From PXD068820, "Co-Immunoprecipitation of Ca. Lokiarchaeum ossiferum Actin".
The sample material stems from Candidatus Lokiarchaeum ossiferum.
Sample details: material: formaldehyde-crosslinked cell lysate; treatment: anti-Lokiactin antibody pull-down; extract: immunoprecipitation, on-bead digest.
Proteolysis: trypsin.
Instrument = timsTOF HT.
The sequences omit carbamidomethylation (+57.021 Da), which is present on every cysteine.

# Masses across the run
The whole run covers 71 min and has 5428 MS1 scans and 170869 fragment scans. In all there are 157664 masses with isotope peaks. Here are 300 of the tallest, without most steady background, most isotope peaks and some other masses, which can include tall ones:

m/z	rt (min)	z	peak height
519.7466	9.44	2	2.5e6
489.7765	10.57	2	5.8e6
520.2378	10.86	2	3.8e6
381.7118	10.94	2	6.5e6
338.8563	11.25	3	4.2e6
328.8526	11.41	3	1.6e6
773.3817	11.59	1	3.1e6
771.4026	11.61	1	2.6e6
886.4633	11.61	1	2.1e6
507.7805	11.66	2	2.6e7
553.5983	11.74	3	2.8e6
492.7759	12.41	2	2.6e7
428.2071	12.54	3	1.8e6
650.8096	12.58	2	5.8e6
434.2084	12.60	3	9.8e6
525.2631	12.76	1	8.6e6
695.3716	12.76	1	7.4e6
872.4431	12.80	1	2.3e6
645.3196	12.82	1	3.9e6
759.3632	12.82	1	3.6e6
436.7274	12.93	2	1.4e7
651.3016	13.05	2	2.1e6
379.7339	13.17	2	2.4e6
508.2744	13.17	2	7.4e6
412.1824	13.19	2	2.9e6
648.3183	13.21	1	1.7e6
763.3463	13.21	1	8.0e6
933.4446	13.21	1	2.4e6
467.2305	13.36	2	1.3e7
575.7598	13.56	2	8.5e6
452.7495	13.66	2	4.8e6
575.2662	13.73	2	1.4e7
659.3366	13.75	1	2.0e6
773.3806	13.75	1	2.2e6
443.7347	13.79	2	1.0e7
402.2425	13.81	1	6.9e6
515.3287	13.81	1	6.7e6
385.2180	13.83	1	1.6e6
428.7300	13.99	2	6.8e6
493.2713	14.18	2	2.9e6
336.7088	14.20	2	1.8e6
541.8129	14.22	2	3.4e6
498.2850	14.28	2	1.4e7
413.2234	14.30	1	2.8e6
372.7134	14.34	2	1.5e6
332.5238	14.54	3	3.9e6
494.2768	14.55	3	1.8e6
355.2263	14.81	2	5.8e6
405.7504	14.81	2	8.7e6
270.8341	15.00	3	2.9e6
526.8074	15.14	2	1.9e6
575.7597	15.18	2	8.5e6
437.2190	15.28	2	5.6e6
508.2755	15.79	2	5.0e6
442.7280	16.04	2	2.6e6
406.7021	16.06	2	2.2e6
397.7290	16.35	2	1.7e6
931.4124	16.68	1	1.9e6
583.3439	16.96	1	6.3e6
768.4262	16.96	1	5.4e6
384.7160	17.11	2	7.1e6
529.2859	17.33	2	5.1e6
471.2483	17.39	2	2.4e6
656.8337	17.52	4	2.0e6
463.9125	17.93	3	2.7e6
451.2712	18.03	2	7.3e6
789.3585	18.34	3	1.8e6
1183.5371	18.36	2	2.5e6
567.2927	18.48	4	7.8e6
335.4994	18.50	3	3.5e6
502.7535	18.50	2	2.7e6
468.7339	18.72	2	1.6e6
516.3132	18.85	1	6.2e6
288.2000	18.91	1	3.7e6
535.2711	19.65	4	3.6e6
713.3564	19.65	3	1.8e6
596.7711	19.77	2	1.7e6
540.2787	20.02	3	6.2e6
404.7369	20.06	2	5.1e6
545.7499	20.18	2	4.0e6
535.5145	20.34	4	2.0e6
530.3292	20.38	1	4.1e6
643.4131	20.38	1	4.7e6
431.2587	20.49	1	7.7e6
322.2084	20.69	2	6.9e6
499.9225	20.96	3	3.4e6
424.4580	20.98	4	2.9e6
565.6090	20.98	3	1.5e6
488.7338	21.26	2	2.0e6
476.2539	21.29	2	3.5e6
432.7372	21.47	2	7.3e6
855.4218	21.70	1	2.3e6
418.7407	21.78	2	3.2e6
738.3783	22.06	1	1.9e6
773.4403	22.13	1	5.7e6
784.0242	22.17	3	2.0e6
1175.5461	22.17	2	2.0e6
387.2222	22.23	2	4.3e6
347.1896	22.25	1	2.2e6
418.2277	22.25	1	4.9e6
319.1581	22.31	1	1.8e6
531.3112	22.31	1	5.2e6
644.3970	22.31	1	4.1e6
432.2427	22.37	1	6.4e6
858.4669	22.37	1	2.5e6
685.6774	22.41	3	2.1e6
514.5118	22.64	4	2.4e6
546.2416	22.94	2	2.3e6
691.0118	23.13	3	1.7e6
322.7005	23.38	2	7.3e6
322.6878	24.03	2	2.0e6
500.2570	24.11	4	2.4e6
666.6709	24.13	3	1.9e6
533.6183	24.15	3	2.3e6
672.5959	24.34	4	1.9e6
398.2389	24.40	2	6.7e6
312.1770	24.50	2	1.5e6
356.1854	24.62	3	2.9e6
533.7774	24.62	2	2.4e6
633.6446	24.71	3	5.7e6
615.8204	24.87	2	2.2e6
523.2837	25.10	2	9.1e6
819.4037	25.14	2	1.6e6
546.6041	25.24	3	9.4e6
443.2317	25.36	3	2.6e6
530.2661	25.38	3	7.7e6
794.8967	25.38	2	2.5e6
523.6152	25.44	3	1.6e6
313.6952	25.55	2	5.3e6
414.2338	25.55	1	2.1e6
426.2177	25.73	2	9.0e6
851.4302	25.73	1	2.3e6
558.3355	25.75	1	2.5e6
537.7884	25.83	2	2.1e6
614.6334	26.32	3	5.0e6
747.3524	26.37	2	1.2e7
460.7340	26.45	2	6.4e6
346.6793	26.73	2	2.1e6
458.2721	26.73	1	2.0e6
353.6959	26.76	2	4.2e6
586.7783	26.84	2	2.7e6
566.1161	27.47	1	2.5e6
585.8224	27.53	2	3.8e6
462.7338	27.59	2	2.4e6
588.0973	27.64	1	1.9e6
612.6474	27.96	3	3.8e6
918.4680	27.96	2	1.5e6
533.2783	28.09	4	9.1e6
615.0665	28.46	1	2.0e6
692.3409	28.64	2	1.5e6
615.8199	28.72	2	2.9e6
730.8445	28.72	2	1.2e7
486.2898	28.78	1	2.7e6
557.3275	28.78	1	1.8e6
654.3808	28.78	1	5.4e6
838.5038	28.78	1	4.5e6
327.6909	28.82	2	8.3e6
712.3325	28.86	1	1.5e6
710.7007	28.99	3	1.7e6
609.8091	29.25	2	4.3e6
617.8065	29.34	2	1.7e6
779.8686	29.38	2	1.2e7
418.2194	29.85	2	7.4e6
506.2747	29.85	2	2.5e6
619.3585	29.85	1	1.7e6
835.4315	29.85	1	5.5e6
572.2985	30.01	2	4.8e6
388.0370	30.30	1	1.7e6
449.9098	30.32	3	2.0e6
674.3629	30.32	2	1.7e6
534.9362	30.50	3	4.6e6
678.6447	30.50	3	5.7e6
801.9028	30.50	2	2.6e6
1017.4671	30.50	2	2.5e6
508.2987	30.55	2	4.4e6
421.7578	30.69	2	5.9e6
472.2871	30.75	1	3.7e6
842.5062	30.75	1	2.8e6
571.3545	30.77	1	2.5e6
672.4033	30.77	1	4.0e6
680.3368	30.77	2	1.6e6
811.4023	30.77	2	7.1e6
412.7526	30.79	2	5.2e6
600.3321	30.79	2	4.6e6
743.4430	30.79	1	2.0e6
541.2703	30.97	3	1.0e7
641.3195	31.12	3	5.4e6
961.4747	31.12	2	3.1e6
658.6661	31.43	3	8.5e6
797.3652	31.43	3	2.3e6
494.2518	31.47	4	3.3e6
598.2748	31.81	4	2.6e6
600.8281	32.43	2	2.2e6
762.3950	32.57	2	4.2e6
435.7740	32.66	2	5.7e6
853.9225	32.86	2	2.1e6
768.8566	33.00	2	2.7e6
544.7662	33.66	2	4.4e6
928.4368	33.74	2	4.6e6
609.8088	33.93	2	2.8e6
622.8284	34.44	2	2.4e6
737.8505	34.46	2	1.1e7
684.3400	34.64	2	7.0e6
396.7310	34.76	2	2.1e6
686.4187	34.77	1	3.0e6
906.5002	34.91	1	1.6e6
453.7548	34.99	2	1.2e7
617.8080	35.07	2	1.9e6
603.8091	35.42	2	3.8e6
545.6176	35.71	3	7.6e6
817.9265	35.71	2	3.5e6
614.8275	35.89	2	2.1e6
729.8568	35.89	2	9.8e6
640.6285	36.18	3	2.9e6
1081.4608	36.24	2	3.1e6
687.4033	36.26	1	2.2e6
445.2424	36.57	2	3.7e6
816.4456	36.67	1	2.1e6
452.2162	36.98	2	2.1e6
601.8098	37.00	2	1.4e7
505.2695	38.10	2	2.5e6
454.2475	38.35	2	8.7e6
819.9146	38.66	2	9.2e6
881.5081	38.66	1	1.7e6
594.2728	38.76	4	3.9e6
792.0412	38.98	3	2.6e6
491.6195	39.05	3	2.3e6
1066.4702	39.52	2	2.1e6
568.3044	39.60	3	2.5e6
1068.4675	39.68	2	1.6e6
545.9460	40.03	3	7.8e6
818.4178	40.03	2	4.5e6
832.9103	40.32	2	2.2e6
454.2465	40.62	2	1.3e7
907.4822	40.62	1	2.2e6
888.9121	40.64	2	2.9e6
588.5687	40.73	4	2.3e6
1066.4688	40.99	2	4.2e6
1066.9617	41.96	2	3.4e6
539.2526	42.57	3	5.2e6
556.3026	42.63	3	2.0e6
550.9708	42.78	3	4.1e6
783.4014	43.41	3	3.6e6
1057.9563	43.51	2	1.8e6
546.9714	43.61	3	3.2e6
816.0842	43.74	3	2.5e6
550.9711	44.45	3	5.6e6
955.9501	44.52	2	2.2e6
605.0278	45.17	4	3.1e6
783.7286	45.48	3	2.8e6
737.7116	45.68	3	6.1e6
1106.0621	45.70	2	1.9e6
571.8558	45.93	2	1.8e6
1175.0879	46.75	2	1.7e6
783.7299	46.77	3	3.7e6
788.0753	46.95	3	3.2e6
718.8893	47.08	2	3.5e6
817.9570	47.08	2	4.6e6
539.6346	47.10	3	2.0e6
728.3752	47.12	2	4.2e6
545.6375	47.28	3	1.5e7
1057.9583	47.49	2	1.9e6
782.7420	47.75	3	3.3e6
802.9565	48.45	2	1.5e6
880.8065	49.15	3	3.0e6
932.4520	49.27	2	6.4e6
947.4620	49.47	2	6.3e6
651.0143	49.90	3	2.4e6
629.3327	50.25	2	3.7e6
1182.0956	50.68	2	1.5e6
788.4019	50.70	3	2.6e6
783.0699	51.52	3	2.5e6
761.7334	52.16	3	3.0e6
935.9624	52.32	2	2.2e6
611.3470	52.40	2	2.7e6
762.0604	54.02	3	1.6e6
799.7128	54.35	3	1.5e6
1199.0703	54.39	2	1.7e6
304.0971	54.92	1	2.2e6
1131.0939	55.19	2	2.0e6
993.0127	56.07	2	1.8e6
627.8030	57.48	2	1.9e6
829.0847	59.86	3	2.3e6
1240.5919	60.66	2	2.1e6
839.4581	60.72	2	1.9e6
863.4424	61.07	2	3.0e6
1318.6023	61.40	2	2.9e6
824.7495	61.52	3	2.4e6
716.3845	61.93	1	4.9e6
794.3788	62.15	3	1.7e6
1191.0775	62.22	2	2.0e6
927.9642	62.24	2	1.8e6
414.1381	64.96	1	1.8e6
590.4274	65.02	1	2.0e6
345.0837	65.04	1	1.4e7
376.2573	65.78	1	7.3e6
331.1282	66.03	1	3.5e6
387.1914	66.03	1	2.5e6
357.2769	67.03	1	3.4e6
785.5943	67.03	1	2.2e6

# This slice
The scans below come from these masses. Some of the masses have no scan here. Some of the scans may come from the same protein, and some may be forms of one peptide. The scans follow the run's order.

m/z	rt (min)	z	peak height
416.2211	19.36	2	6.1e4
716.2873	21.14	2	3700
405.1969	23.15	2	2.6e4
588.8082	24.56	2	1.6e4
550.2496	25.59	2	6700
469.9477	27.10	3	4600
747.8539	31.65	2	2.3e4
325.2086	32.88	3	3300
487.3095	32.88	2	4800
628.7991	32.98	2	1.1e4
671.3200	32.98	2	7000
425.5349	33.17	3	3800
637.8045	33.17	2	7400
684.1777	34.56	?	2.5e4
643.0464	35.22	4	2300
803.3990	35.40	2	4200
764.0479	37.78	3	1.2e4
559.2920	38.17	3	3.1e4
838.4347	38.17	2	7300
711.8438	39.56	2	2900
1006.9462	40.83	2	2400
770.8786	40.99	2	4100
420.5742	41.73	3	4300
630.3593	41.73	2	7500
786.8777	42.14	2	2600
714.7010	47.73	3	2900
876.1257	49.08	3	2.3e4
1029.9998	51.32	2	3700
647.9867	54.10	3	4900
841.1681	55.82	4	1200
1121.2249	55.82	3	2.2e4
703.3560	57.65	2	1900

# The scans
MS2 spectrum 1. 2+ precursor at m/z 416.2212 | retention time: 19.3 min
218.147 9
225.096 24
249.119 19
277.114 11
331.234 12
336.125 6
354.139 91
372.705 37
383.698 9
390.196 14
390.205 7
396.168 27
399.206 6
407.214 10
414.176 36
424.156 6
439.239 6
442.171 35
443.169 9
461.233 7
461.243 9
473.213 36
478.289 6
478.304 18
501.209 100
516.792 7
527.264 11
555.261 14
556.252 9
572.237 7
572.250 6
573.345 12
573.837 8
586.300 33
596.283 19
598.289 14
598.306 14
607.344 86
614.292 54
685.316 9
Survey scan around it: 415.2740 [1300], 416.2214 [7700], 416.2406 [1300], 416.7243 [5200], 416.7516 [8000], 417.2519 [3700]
Leading candidate: not identified

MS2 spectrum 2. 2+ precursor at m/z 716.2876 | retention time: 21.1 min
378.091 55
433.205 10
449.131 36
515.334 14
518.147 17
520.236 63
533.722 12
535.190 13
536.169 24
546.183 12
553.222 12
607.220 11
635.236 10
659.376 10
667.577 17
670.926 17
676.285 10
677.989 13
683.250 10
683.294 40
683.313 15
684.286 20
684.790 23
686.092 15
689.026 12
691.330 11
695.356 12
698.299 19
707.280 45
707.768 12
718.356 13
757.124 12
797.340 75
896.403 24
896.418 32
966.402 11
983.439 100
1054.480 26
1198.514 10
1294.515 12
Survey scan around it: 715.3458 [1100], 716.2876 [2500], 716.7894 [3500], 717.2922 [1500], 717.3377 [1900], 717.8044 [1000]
Leading candidate: M[Oxidation]DDASVNYSEER - 0.99
Fragment matches: 433.205 (y3), 520.236 (y4), 683.294 (y5), 797.340 (y6), 896.418 (y7), 983.439 (y8), 1054.480 (y9), 378.091 (b3), 449.131 (b4), 536.169 (b5), 635.236 (b6), 966.402 (y8-NH3), 518.147 (b5-H2O), 684.286 (precursor-CH4SO^2), 707.280 (precursor-H2O^2), 707.768 (precursor-NH3^2), 684.790 (precursor-CH4SO^2 iso1)

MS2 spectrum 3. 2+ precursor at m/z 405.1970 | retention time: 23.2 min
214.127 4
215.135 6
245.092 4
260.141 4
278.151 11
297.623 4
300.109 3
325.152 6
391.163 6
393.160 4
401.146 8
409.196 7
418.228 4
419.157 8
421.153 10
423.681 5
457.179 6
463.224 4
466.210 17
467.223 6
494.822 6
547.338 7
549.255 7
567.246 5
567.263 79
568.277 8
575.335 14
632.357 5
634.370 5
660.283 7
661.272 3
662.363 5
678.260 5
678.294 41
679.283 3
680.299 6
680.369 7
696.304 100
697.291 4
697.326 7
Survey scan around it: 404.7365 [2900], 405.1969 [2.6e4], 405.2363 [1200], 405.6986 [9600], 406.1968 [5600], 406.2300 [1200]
Leading candidate: IETGMMK - 0.99
Fragment matches: 278.151 (y2), 409.196 (y3), 466.210 (y4), 567.263 (y5), 696.304 (y6), 260.141 (y2-H2O), 549.255 (y5-H2O), 678.294 (y6-H2O), 679.283 (y6-NH3), 419.157 (internal-ETGM)

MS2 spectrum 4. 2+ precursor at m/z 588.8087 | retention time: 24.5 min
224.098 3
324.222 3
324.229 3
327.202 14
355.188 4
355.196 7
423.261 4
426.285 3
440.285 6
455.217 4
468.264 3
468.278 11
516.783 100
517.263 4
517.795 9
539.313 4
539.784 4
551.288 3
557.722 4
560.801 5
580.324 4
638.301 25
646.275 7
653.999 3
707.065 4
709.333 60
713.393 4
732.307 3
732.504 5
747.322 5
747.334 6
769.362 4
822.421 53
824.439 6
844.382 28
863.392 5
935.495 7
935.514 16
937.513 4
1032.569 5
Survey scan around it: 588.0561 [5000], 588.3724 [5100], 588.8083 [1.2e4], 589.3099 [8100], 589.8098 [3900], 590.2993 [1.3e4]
Leading candidate: GSPIIATESSSK - 0.90
Fragment matches: 638.301 (y6), 709.333 (y7), 822.421 (y8), 935.514 (y9), 468.264 (y9^2), 1032.569 (y10), 516.783 (y10^2), 355.196 (b4), 468.278 (b5), 539.313 (b6), 551.288 (y11-H2O^2), 327.202 (a4), 440.285 (a5), 324.229 (internal-PII)

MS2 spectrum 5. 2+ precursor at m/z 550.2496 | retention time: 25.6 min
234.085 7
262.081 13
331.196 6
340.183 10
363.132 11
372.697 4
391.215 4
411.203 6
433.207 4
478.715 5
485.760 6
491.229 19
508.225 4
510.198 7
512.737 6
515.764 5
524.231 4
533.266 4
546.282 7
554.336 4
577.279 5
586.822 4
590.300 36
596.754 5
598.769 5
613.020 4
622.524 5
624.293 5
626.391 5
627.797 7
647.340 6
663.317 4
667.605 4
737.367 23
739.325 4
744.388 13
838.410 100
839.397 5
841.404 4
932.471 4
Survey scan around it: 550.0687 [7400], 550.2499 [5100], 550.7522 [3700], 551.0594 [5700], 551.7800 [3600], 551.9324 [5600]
Leading candidate: TCTFVCPSK - 0.99
Fragment matches: 331.196 (y3), 491.229 (y4), 590.300 (y5), 737.367 (y6), 838.410 (y7), 262.081 (b2), 363.132 (b3), 510.198 (b4), 411.203 (y7-NH3^2)

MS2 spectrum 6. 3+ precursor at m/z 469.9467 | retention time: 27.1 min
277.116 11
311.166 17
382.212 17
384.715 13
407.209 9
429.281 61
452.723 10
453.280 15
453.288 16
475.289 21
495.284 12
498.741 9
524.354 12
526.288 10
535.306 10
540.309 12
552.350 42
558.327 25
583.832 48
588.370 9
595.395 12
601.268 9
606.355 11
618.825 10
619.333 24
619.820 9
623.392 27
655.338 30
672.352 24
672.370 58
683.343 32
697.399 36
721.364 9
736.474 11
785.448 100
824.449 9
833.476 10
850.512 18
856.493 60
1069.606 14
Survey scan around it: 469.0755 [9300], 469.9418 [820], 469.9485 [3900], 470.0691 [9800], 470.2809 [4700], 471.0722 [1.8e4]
Leading candidate: KIPNVALNEPGKK - 0.99
Fragment matches: 429.281 (y4), 558.327 (y5), 672.370 (y6), 785.448 (y7), 856.493 (y8), 1069.606 (y10), 535.306 (y10^2), 583.832 (y11^2), 453.280 (b4), 552.350 (b5), 623.392 (b6), 736.474 (b7), 850.512 (b8), 540.309 (y5-H2O), 655.338 (y6-NH3), 384.715 (y7-NH3^2), 606.355 (b6-NH3), 524.354 (a5), 595.395 (a6), 382.212 (internal-PNVA)

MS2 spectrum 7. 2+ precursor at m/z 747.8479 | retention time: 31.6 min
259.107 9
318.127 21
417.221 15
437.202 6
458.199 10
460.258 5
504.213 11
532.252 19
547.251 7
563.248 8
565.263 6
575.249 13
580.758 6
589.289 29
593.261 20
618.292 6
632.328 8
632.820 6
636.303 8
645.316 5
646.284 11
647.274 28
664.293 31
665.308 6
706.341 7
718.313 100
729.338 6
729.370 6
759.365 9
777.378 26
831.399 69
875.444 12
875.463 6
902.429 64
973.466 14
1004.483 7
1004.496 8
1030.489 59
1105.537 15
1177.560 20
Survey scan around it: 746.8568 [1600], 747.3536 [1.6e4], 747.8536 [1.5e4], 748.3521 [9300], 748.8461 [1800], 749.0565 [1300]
Leading candidate: TSEFGAAIADN[Deamidated]GQGR - 0.98
Fragment matches: 417.221 (y4), 532.252 (y5), 647.274 (y6), 718.313 (y7), 831.399 (y8), 902.429 (y9), 973.466 (y10), 1030.489 (y11), 1177.560 (y12), 589.289 (y12^2), 318.127 (b3), 593.261 (b6), 664.293 (b7), 777.378 (b8), 504.213 (b5-H2O), 575.249 (b6-H2O), 646.284 (b7-H2O), 759.365 (b8-H2O), 565.263 (a6), 636.303 (a7)

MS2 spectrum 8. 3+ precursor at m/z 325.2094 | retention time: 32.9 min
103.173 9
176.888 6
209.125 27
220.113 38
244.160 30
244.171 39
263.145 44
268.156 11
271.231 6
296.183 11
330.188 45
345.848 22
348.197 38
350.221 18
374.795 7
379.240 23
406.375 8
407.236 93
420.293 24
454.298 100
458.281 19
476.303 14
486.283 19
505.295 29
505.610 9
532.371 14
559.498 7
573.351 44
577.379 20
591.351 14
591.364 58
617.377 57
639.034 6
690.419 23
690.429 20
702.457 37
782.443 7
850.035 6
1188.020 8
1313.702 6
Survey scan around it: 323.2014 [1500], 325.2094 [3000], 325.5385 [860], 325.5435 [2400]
Leading candidate: LGLVHPLPK - 0.95
Fragment matches: 454.298 (y4), 591.364 (y5), 296.183 (y5^2), 690.429 (y6), 617.377 (b6), 350.221 (internal-LVH)

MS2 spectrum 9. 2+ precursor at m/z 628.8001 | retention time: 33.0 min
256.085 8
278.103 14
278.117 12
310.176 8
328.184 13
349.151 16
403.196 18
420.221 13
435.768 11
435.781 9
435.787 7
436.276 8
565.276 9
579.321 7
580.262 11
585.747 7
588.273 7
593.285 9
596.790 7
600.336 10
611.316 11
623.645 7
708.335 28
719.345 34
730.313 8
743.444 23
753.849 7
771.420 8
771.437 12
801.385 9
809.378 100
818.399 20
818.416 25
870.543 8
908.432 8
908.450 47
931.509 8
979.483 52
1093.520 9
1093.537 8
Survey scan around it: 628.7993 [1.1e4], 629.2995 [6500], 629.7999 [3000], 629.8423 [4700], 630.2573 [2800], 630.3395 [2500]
Leading candidate: YNAVTQFEER - 0.99
Fragment matches: 580.262 (y4), 708.335 (y5), 809.378 (y6), 908.450 (y7), 979.483 (y8), 1093.520 (y9), 278.117 (b2), 349.151 (b3)

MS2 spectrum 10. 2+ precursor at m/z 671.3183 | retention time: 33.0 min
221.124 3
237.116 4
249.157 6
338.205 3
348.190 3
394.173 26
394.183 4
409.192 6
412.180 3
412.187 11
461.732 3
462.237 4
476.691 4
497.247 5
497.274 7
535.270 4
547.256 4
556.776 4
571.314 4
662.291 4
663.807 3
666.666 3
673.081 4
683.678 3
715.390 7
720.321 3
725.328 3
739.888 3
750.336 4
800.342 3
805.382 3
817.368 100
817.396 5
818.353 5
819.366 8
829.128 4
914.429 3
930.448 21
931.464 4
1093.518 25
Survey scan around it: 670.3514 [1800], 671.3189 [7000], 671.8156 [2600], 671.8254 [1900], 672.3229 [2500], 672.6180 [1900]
Leading candidate: FTYLPNEENSK - 0.99
Fragment matches: 348.190 (y3), 720.321 (y6), 817.368 (y7), 409.192 (y7^2), 930.448 (y8), 1093.518 (y9), 547.256 (y9^2), 412.187 (b3), 800.342 (y7-NH3), 394.173 (b3-H2O), 221.124 (a2)

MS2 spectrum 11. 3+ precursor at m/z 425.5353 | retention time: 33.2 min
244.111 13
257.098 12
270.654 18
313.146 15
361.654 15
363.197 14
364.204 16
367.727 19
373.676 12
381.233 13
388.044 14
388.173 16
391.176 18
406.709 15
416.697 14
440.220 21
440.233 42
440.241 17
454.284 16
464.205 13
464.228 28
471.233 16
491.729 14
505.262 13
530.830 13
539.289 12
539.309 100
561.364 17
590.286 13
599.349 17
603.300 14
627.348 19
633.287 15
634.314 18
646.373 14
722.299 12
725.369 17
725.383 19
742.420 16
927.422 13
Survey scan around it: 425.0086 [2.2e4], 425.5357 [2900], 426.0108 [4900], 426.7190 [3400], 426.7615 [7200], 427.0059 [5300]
Leading candidate: EFADSWVHQR - 0.99
Fragment matches: 440.233 (y3), 539.309 (y4), 725.383 (y5), 363.197 (y5^2), 406.709 (y6^2), 464.228 (y7^2)

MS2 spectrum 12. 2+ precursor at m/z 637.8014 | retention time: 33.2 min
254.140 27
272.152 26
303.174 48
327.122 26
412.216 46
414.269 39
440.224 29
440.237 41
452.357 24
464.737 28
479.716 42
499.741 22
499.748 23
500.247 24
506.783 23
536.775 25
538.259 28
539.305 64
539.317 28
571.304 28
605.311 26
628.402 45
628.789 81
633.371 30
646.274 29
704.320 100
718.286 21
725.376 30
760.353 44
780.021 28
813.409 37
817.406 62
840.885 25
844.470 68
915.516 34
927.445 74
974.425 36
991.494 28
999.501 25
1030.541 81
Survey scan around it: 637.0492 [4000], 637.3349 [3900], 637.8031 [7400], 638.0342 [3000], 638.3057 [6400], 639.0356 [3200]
Same neutral mass as scan 11, in a different charge state and at about the same time. Recurring here: scan 11's y3, y4 and y5.
Leading candidate: EFADSWVHQR - 0.99
Fragment matches: 303.174 (y2), 440.237 (y3), 539.305 (y4), 725.376 (y5), 927.445 (y7), 499.741 (y8^2), 718.286 (b6-H2O), 628.789 (precursor-H2O^2), 500.247 (y8^2 iso1)

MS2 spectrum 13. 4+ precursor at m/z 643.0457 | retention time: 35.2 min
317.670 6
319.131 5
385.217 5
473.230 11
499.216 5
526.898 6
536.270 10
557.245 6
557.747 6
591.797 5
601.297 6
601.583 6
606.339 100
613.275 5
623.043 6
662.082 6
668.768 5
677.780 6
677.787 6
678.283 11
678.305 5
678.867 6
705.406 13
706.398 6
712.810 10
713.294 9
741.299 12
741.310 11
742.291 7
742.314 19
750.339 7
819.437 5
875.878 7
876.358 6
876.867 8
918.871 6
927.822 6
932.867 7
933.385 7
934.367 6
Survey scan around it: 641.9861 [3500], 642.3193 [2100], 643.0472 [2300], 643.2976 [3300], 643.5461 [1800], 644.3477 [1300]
Leading candidate: SIEMHHEAM[Oxidation]QE[Methyl]AGPGDNVGFNIR - 0.10; alternatively SIEMHHE[Methyl]AM[Oxidation]QEAGPGDNVGFNIR - 0.10; alternatively SIE[Methyl]MHHEAM[Oxidation]QEAGPGDNVGFNIR - 0.10; alternatively SIE[Methyl]M[Oxidation]HHEAMQEAGPGDNVGFNIR - 0.05
Fragment matches under the best match: 606.339 (y5), 705.406 (y6), 819.437 (y7), 712.810 (b12^2), 741.310 (b13^2), 526.898 (b14^3), 875.878 (b16^2), 932.867 (b17^2), 385.217 (y3-NH3), 536.270 (y10-NH3^2), 668.768 (b11-NH3^2)

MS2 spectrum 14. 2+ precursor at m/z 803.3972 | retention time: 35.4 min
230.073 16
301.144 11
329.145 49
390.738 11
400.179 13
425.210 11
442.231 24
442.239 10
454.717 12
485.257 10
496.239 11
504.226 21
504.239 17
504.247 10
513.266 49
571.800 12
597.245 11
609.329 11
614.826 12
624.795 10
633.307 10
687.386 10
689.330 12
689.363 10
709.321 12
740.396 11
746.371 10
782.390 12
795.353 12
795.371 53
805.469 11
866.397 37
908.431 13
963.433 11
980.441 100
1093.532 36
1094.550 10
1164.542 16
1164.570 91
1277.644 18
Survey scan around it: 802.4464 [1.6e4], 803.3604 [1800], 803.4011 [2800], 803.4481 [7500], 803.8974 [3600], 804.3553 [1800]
Leading candidate: NDVIAINAYQNDQK - 0.99
Fragment matches: 504.239 (y4), 795.371 (y6), 866.397 (y7), 980.441 (y8), 1093.532 (y9), 1164.570 (y10), 1277.644 (y11), 746.371 (y13^2), 230.073 (b2), 329.145 (b3), 442.231 (b4), 513.266 (b5), 740.396 (b7), 963.433 (y8-NH3), 425.210 (b4-NH3), 496.239 (b5-NH3), 609.329 (b6-NH3)

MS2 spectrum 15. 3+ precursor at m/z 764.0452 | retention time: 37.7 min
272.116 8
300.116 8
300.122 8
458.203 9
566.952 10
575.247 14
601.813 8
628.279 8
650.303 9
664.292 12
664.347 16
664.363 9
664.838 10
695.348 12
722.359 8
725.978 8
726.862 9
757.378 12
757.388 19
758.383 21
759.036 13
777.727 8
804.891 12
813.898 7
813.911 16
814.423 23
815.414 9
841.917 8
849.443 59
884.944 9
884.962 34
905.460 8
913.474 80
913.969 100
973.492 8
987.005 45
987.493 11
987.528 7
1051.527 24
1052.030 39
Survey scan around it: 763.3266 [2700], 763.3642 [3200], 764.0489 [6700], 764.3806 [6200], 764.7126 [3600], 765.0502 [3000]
Leading candidate: TSEFGAAIADNGQGREHAFLAK - 0.90
Fragment matches: 664.347 (y12^2), 757.378 (y14^2), 813.911 (y15^2), 849.443 (y16^2), 884.962 (y17^2), 913.474 (y18^2), 987.005 (y19^2), 1051.527 (y20^2), 664.292 (b7), 300.116 (b3-H2O), 575.247 (b6-H2O), 758.383 (precursor-NH3^3), 913.969 (y18^2 iso1), 1052.030 (y20^2 iso1)

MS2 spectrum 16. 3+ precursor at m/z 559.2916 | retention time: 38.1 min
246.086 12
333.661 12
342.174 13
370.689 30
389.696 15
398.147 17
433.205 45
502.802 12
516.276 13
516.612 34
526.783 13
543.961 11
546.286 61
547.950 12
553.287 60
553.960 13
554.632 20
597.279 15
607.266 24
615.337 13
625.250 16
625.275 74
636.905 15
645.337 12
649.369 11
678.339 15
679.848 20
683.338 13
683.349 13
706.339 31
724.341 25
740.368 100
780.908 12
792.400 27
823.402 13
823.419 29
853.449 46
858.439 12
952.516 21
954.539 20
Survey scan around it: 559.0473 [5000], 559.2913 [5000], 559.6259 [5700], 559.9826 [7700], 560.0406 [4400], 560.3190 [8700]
Leading candidate: EHMNLVVIGHIDNGK - 0.99
Fragment matches: 433.205 (y4), 546.286 (y5), 683.349 (y6), 342.174 (y6^2), 740.368 (y7), 370.689 (y7^2), 853.449 (y8), 952.516 (y9), 516.276 (y14^3), 398.147 (b3), 625.275 (b5), 724.341 (b6), 823.419 (b7), 679.848 (b12^2), 333.661 (y6-NH3^2), 607.266 (b5-H2O), 706.339 (b6-H2O), 597.279 (a5), 553.287 (precursor-H2O^3)

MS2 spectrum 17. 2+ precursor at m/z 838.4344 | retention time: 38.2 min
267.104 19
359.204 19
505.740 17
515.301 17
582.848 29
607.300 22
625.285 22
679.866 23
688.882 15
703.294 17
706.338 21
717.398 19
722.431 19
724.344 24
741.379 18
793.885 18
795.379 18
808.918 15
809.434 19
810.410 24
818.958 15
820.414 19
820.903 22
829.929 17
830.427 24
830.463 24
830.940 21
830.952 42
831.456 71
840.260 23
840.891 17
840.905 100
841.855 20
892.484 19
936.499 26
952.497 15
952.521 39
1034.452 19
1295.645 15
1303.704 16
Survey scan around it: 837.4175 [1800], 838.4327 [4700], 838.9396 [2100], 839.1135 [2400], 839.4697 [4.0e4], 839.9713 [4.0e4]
The same neutral mass as scan 16, in a different charge state and at about the same time. The peaks in common include that scan's b5, b6 and y9.
Leading candidate: EHMNLVVIGHIDNGK - 0.90
Fragment matches: 952.521 (y9), 582.848 (y11^2), 267.104 (b2), 625.285 (b5), 724.344 (b6), 936.499 (b8), 706.338 (b6-H2O), 829.929 (precursor-NH3^2), 830.427 (precursor-NH3^2 iso1)

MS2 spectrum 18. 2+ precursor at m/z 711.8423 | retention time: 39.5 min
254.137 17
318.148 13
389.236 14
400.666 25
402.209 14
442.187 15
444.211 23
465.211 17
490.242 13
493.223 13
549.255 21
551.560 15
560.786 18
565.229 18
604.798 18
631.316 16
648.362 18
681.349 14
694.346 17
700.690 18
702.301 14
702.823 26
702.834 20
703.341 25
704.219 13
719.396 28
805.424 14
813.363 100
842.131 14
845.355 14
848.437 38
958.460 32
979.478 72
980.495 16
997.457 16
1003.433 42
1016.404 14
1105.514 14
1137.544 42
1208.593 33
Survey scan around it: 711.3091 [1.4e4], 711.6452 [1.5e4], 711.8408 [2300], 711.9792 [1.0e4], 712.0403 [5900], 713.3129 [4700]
Leading candidate: DVAGTMEASATELK - 0.99
Fragment matches: 389.236 (y3), 648.362 (y6), 719.396 (y7), 848.437 (y8), 979.478 (y9), 490.242 (y9^2), 1137.544 (y11), 1208.593 (y12), 604.798 (y12^2), 444.211 (b5), 702.834 (precursor-H2O^2), 703.341 (precursor-NH3^2)

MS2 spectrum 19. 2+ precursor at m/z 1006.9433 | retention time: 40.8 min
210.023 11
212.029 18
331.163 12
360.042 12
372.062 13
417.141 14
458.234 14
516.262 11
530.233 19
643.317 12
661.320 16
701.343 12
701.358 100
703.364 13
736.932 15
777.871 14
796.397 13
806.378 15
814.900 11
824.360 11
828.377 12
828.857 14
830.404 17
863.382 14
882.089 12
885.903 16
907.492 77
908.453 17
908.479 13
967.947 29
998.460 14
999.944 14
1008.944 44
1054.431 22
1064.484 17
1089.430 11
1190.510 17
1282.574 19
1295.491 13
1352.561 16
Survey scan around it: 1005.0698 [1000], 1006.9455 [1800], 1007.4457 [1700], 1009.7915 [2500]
Leading candidate: IESMSLYDDEEPDSNLR - 0.90
Fragment matches: 701.358 (y6), 830.404 (y7), 1352.561 (y11), 661.320 (b6), 1054.431 (b9), 530.233 (b5-H2O), 643.317 (b6-H2O), 806.378 (b7-H2O)

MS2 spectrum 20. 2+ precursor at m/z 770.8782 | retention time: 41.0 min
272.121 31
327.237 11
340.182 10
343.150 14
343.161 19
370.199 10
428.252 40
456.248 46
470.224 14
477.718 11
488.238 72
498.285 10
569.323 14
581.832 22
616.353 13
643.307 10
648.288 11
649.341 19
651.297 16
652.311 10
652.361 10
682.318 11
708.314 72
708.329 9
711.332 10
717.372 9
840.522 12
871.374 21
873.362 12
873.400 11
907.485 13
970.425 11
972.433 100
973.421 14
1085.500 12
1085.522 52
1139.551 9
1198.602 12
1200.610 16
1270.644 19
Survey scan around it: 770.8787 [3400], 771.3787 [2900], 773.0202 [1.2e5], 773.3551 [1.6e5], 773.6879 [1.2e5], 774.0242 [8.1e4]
Leading candidate: AAEAILTYGYPEDK - 0.99
Fragment matches: 488.238 (y4), 651.297 (y5), 708.314 (y6), 871.374 (y7), 972.433 (y8), 1085.522 (y9), 1198.602 (y10), 272.121 (b3), 343.161 (b4), 456.248 (b5), 569.323 (b6), 470.224 (y4-H2O), 477.718 (y8-H2O^2), 652.361 (b7-H2O), 428.252 (a5)

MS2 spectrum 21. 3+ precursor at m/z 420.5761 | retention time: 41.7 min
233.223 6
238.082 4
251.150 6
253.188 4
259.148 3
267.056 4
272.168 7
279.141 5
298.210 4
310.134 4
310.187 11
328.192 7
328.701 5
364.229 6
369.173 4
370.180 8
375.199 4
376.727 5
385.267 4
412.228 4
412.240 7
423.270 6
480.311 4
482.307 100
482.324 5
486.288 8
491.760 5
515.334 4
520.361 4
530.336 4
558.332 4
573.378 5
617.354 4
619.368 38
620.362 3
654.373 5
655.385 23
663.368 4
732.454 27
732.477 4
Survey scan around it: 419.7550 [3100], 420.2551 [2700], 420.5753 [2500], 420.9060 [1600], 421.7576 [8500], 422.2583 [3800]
Leading candidate: DDAIILHPLPR - 0.99
Fragment matches: 272.168 (y2), 482.307 (y4), 619.368 (y5), 310.187 (y5^2), 732.454 (y6), 423.270 (y7^2), 515.334 (y9^2), 251.150 (internal-LH), 298.210 (internal-AII)

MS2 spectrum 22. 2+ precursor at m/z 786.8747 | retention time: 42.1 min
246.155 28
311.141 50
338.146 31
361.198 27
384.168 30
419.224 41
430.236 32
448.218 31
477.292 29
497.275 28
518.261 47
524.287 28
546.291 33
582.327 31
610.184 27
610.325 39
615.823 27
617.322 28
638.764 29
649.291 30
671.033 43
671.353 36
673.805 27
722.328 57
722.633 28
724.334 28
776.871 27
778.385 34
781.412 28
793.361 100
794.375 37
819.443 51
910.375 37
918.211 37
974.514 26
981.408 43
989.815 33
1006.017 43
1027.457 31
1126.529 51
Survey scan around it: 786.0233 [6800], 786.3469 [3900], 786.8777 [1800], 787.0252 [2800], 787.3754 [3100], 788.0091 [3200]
Leading candidate: VAFEVAYAGSMSNAR - 0.90
Fragment matches: 246.155 (y2), 722.328 (y7), 793.361 (y8), 1027.457 (y10), 546.291 (b5), 617.322 (b6), 1126.529 (b11)

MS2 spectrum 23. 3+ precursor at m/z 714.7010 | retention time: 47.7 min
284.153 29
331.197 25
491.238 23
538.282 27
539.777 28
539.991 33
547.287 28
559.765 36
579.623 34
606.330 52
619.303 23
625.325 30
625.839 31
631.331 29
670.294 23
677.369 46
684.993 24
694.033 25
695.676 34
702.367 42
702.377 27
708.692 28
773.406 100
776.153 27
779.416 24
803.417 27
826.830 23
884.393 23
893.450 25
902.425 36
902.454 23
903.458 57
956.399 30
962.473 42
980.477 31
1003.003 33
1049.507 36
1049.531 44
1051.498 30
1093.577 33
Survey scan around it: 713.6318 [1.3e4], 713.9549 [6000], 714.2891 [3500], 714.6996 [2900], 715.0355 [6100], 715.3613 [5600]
Leading candidate: HVGVNVATDSLFEAAYHGVR - 0.99
Fragment matches: 631.331 (y5), 702.367 (y6), 773.406 (y7), 902.454 (y8), 1049.507 (y9), 625.325 (y11^2), 1003.003 (y19^2), 606.330 (b6), 677.369 (b7), 893.450 (b9), 980.477 (b10), 1093.577 (b11), 547.287 (b11^2), 962.473 (b10-H2O), 538.282 (b11-H2O^2), 708.692 (precursor-H2O^3)

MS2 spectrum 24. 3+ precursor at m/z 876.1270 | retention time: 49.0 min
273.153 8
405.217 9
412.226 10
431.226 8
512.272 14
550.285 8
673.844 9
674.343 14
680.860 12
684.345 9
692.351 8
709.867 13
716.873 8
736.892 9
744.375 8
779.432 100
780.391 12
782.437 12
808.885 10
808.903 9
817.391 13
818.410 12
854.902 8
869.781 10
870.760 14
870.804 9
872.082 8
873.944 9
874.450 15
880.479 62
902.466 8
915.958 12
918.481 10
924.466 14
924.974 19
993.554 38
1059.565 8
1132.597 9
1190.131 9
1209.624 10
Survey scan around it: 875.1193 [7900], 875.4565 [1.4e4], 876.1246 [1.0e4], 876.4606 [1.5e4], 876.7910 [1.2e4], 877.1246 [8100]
Leading candidate: TFTVTEKPEVIDASDLTPAVTTYK - 0.40
Fragment matches: 512.272 (y4), 779.432 (y7), 880.479 (y8), 993.554 (y9), 550.285 (b5), 1132.597 (b10), 680.860 (b12^2), 817.391 (b15^2), 873.944 (b16^2), 924.466 (b17^2), 431.226 (b4-H2O), 808.885 (b15-NH3^2), 915.958 (b17-NH3^2), 874.450 (b16^2 iso1), 924.974 (b17^2 iso1)

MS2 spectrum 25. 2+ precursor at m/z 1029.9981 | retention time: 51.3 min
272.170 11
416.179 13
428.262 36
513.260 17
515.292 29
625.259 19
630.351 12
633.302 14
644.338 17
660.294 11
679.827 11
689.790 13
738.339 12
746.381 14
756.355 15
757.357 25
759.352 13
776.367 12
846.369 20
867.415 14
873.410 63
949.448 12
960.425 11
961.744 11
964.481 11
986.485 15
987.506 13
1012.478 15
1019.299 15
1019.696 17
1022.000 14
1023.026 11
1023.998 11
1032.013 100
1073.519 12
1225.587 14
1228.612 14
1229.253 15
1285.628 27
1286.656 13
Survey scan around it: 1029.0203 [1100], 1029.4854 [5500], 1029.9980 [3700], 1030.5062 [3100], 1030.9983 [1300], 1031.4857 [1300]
Leading candidate: DAAASASSLGELLNDESPGVR - 0.99
Fragment matches: 428.262 (y4), 515.292 (y5), 644.338 (y6), 759.352 (y7), 873.410 (y8), 986.485 (y9), 1228.612 (y11), 1285.628 (y12), 416.179 (b5), 960.425 (b11), 1073.519 (b12), 756.355 (b9-H2O)

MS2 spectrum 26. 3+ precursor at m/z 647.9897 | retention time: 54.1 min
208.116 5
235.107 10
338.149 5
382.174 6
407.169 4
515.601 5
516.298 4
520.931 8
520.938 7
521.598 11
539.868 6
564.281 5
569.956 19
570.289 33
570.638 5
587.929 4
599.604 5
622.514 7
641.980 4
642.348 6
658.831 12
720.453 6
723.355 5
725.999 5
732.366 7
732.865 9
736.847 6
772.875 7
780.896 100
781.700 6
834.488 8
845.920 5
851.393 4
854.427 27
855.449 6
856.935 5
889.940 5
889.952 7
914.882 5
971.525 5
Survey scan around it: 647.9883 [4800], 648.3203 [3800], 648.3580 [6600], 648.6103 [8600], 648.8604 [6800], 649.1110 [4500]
Leading candidate: YAFPFSEEHNSVVLFR - 0.99
Fragment matches: 720.453 (y6), 834.488 (y7), 971.525 (y8), 658.831 (y11^2), 732.366 (y12^2), 780.896 (y13^2), 520.931 (y13^3), 854.427 (y14^2), 569.956 (y14^3), 889.952 (y15^2), 235.107 (b2), 382.174 (b3), 723.355 (y12-H2O^2), 845.920 (y14-NH3^2), 641.980 (precursor-H2O^3), 570.289 (y14^3 iso1), 732.865 (y12^2 iso1)

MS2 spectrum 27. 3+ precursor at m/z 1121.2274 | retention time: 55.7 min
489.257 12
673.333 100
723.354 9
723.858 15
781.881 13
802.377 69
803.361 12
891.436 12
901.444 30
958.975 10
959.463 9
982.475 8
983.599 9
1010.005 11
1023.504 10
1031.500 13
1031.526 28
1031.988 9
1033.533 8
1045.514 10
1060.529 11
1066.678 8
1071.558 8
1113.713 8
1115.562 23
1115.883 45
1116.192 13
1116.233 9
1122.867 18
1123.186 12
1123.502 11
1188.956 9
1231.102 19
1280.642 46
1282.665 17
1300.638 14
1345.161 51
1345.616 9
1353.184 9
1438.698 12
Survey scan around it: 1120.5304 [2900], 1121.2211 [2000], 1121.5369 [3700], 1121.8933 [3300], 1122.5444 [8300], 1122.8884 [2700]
Leading candidate: IVGYNTEADVHFVPVSAYVGDNLVEPSPNMK - 0.60
Fragment matches: 673.333 (y6), 802.377 (y7), 901.444 (y8), 781.881 (y14^2), 958.975 (y18^2), 1031.500 (y28^3), 723.354 (b13^2), 1031.526 (b19^2), 1231.102 (b23^2), 1280.642 (b24^2), 1345.161 (b25^2), 891.436 (b17-H2O^2), 723.858 (b13^2 iso1)

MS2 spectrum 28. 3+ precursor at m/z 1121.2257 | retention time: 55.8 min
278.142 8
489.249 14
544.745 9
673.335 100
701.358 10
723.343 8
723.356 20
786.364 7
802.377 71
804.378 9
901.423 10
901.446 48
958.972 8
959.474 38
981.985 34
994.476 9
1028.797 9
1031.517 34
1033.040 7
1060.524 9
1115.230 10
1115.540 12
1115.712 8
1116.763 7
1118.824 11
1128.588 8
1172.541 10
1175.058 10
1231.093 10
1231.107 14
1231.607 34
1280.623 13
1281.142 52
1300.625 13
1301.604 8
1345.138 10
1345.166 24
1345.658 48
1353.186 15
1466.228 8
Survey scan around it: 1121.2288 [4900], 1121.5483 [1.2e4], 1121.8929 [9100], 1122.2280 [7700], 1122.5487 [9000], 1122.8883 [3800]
Leading candidate: IVGYNTEADVHFVPVSAYVGDNLVEPSPNMK - 0.90
Fragment matches: 489.249 (y4), 673.335 (y6), 802.377 (y7), 901.446 (y8), 1128.588 (y10), 1300.625 (y12), 958.972 (y18^2), 723.356 (b13^2), 981.985 (b18^2), 1031.517 (b19^2), 1231.107 (b23^2), 1345.166 (b25^2), 1115.230 (precursor-H2O^3), 1115.540 (precursor-NH3^3), 1231.607 (b23^2 iso1), 1345.658 (b25^2 iso1)

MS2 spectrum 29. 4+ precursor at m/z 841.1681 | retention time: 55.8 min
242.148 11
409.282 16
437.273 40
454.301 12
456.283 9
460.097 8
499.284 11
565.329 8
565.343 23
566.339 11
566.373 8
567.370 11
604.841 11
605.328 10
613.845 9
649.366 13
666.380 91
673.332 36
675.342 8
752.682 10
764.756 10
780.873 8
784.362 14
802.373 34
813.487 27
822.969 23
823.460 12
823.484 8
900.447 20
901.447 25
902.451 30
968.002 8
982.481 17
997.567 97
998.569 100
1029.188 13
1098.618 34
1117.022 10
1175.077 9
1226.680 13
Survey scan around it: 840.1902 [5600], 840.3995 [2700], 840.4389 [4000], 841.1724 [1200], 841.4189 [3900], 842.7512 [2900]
The same neutral mass as scan 28, at another charge and at about the same time. Recurring here: scan 28's y6, y7 and y8.
Leading candidate: IVGYNTEADVHFVPVSAYVGDNLVEPSPNMK - 0.60
Fragment matches: 673.332 (y6), 802.373 (y7), 901.447 (y8), 900.447 (b17^2), 784.362 (y7-H2O)

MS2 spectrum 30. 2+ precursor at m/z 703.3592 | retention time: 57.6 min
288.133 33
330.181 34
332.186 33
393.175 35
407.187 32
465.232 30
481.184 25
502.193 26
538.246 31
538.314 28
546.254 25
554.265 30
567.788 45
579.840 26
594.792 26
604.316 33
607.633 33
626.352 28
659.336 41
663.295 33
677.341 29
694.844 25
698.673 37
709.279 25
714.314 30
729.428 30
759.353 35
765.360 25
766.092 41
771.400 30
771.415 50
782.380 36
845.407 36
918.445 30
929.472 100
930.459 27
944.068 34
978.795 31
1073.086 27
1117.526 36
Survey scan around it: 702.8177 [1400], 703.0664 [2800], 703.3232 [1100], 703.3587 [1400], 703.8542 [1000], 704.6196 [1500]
Leading candidate: LSFESAFSYLGGK - 0.90
Fragment matches: 771.400 (y7), 929.472 (y9), 465.232 (y9^2), 782.380 (b7), 594.792 (y11-NH3^2), 330.181 (b3-H2O), 546.254 (b5-H2O), 694.844 (precursor-NH3^2), 393.175 (internal-SAFS)

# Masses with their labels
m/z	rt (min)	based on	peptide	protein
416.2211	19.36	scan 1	not assigned	-
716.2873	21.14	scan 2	M[Oxidation]DDASVNYSEER	tuf
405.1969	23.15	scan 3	IETGMMK	tuf
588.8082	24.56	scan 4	GSPIIATESSSK	Phosphoglucomutase/phosphomannomutase (A0ABY6HW59)
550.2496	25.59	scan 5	TCTFVCPSK	Indolepyruvate oxidoreductase subunit IorA (A0ABY6I2C8)
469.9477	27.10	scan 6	KIPNVALNEPGKK	Indolepyruvate oxidoreductase subunit IorA (A0ABY6I2C8)
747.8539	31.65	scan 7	TSEFGAAIADN[Deamidated]GQGR	tuf
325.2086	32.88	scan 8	LGLVHPLPK	Indolepyruvate oxidoreductase subunit IorA (A0ABY6I2C8)
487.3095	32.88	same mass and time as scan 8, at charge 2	LGLVHPLPK	Indolepyruvate oxidoreductase subunit IorA (A0ABY6I2C8)
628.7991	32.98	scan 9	YNAVTQFEER	Aminopeptidase (A0ABY6HVA7)
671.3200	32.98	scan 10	FTYLPNEENSK	Aminopeptidase (A0ABY6HVA7)
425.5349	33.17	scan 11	EFADSWVHQR	Aminopeptidase (A0ABY6HVA7)
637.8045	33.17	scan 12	EFADSWVHQR	Aminopeptidase (A0ABY6HVA7)
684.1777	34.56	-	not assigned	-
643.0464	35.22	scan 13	SIEMHHEAM[Oxidation]QE[Methyl]AGPGDNVGFNIR (only a guess)	tuf, if the peptide is right
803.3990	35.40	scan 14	NDVIAINAYQNDQK	Phosphoglucomutase/phosphomannomutase (A0ABY6HW59)
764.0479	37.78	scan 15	TSEFGAAIADNGQGREHAFLAK	tuf
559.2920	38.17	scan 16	EHMNLVVIGHIDNGK	tuf
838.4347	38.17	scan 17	EHMNLVVIGHIDNGK	tuf
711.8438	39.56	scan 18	DVAGTMEASATELK	Uncharacterized protein (A0ABY6HY18)
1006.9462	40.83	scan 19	IESMSLYDDEEPDSNLR	Uncharacterized protein (A0ABY6HY18)
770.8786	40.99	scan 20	AAEAILTYGYPEDK	Inosine-5'-monophosphate dehydrogenase (A0ABY6HPA0)
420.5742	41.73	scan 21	DDAIILHPLPR	pyrB
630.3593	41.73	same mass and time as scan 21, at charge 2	DDAIILHPLPR	pyrB
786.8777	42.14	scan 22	VAFEVAYAGSMSNAR	Indolepyruvate oxidoreductase subunit IorA (A0ABY6I2C8)
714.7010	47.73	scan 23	HVGVNVATDSLFEAAYHGVR	Indolepyruvate oxidoreductase subunit IorA (A0ABY6I2C8)
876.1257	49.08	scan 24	TFTVTEKPEVIDASDLTPAVTTYK (only a guess)	-
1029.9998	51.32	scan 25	DAAASASSLGELLNDESPGVR	TIR domain-containing protein (A0ABY6HL17)
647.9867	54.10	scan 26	YAFPFSEEHNSVVLFR	Indolepyruvate oxidoreductase subunit IorA (A0ABY6I2C8)
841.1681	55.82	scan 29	IVGYNTEADVHFVPVSAYVGDNLVEPSPNMK (uncertain)	tuf, if the peptide is right
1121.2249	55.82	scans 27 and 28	IVGYNTEADVHFVPVSAYVGDNLVEPSPNMK	tuf
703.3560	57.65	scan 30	LSFESAFSYLGGK	pyrB

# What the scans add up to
- Scans 2, 3, 7, 15, 16, 17 and 28: 6 peptides of Elongation factor 1-alpha (tuf, A0ABY6HQ50). These scans cover residues 6-20, 120-141, 155-166, 180-210 and 256-262 of its 443 residues. Scans 13, 27 and 29 may belong here too.
- Scans 4 and 14: 2 peptides of Phosphoglucomutase/phosphomannomutase (NEF87_004030, A0ABY6HW59). These scans cover residues 202-215 and 282-293 of its 465 residues.
- Scans 5, 6, 8, 22, 23 and 26: 6 peptides of Indolepyruvate oxidoreductase subunit IorA (NEF87_005012, A0ABY6I2C8). These scans cover residues 5-17, 73-87, 94-113, 161-176, 284-292 and 621-629 of its 636 residues.
- Scans 9, 10, 11 and 12: 3 peptides of Aminopeptidase (NEF87_002582, A0ABY6HVA7). These scans cover residues 112-121, 428-437 and 458-468 of its 822 residues.
- Scans 18 and 19: 2 peptides of Uncharacterized protein (NEF87_004531, A0ABY6HY18). These scans cover residues 98-111 and 182-198 of its 216 residues.
- Scans 21 and 30: 2 peptides of Aspartate carbamoyltransferase (pyrB, A0ABY6HQW9). These scans cover residues 71-83 and 271-281 of its 321 residues.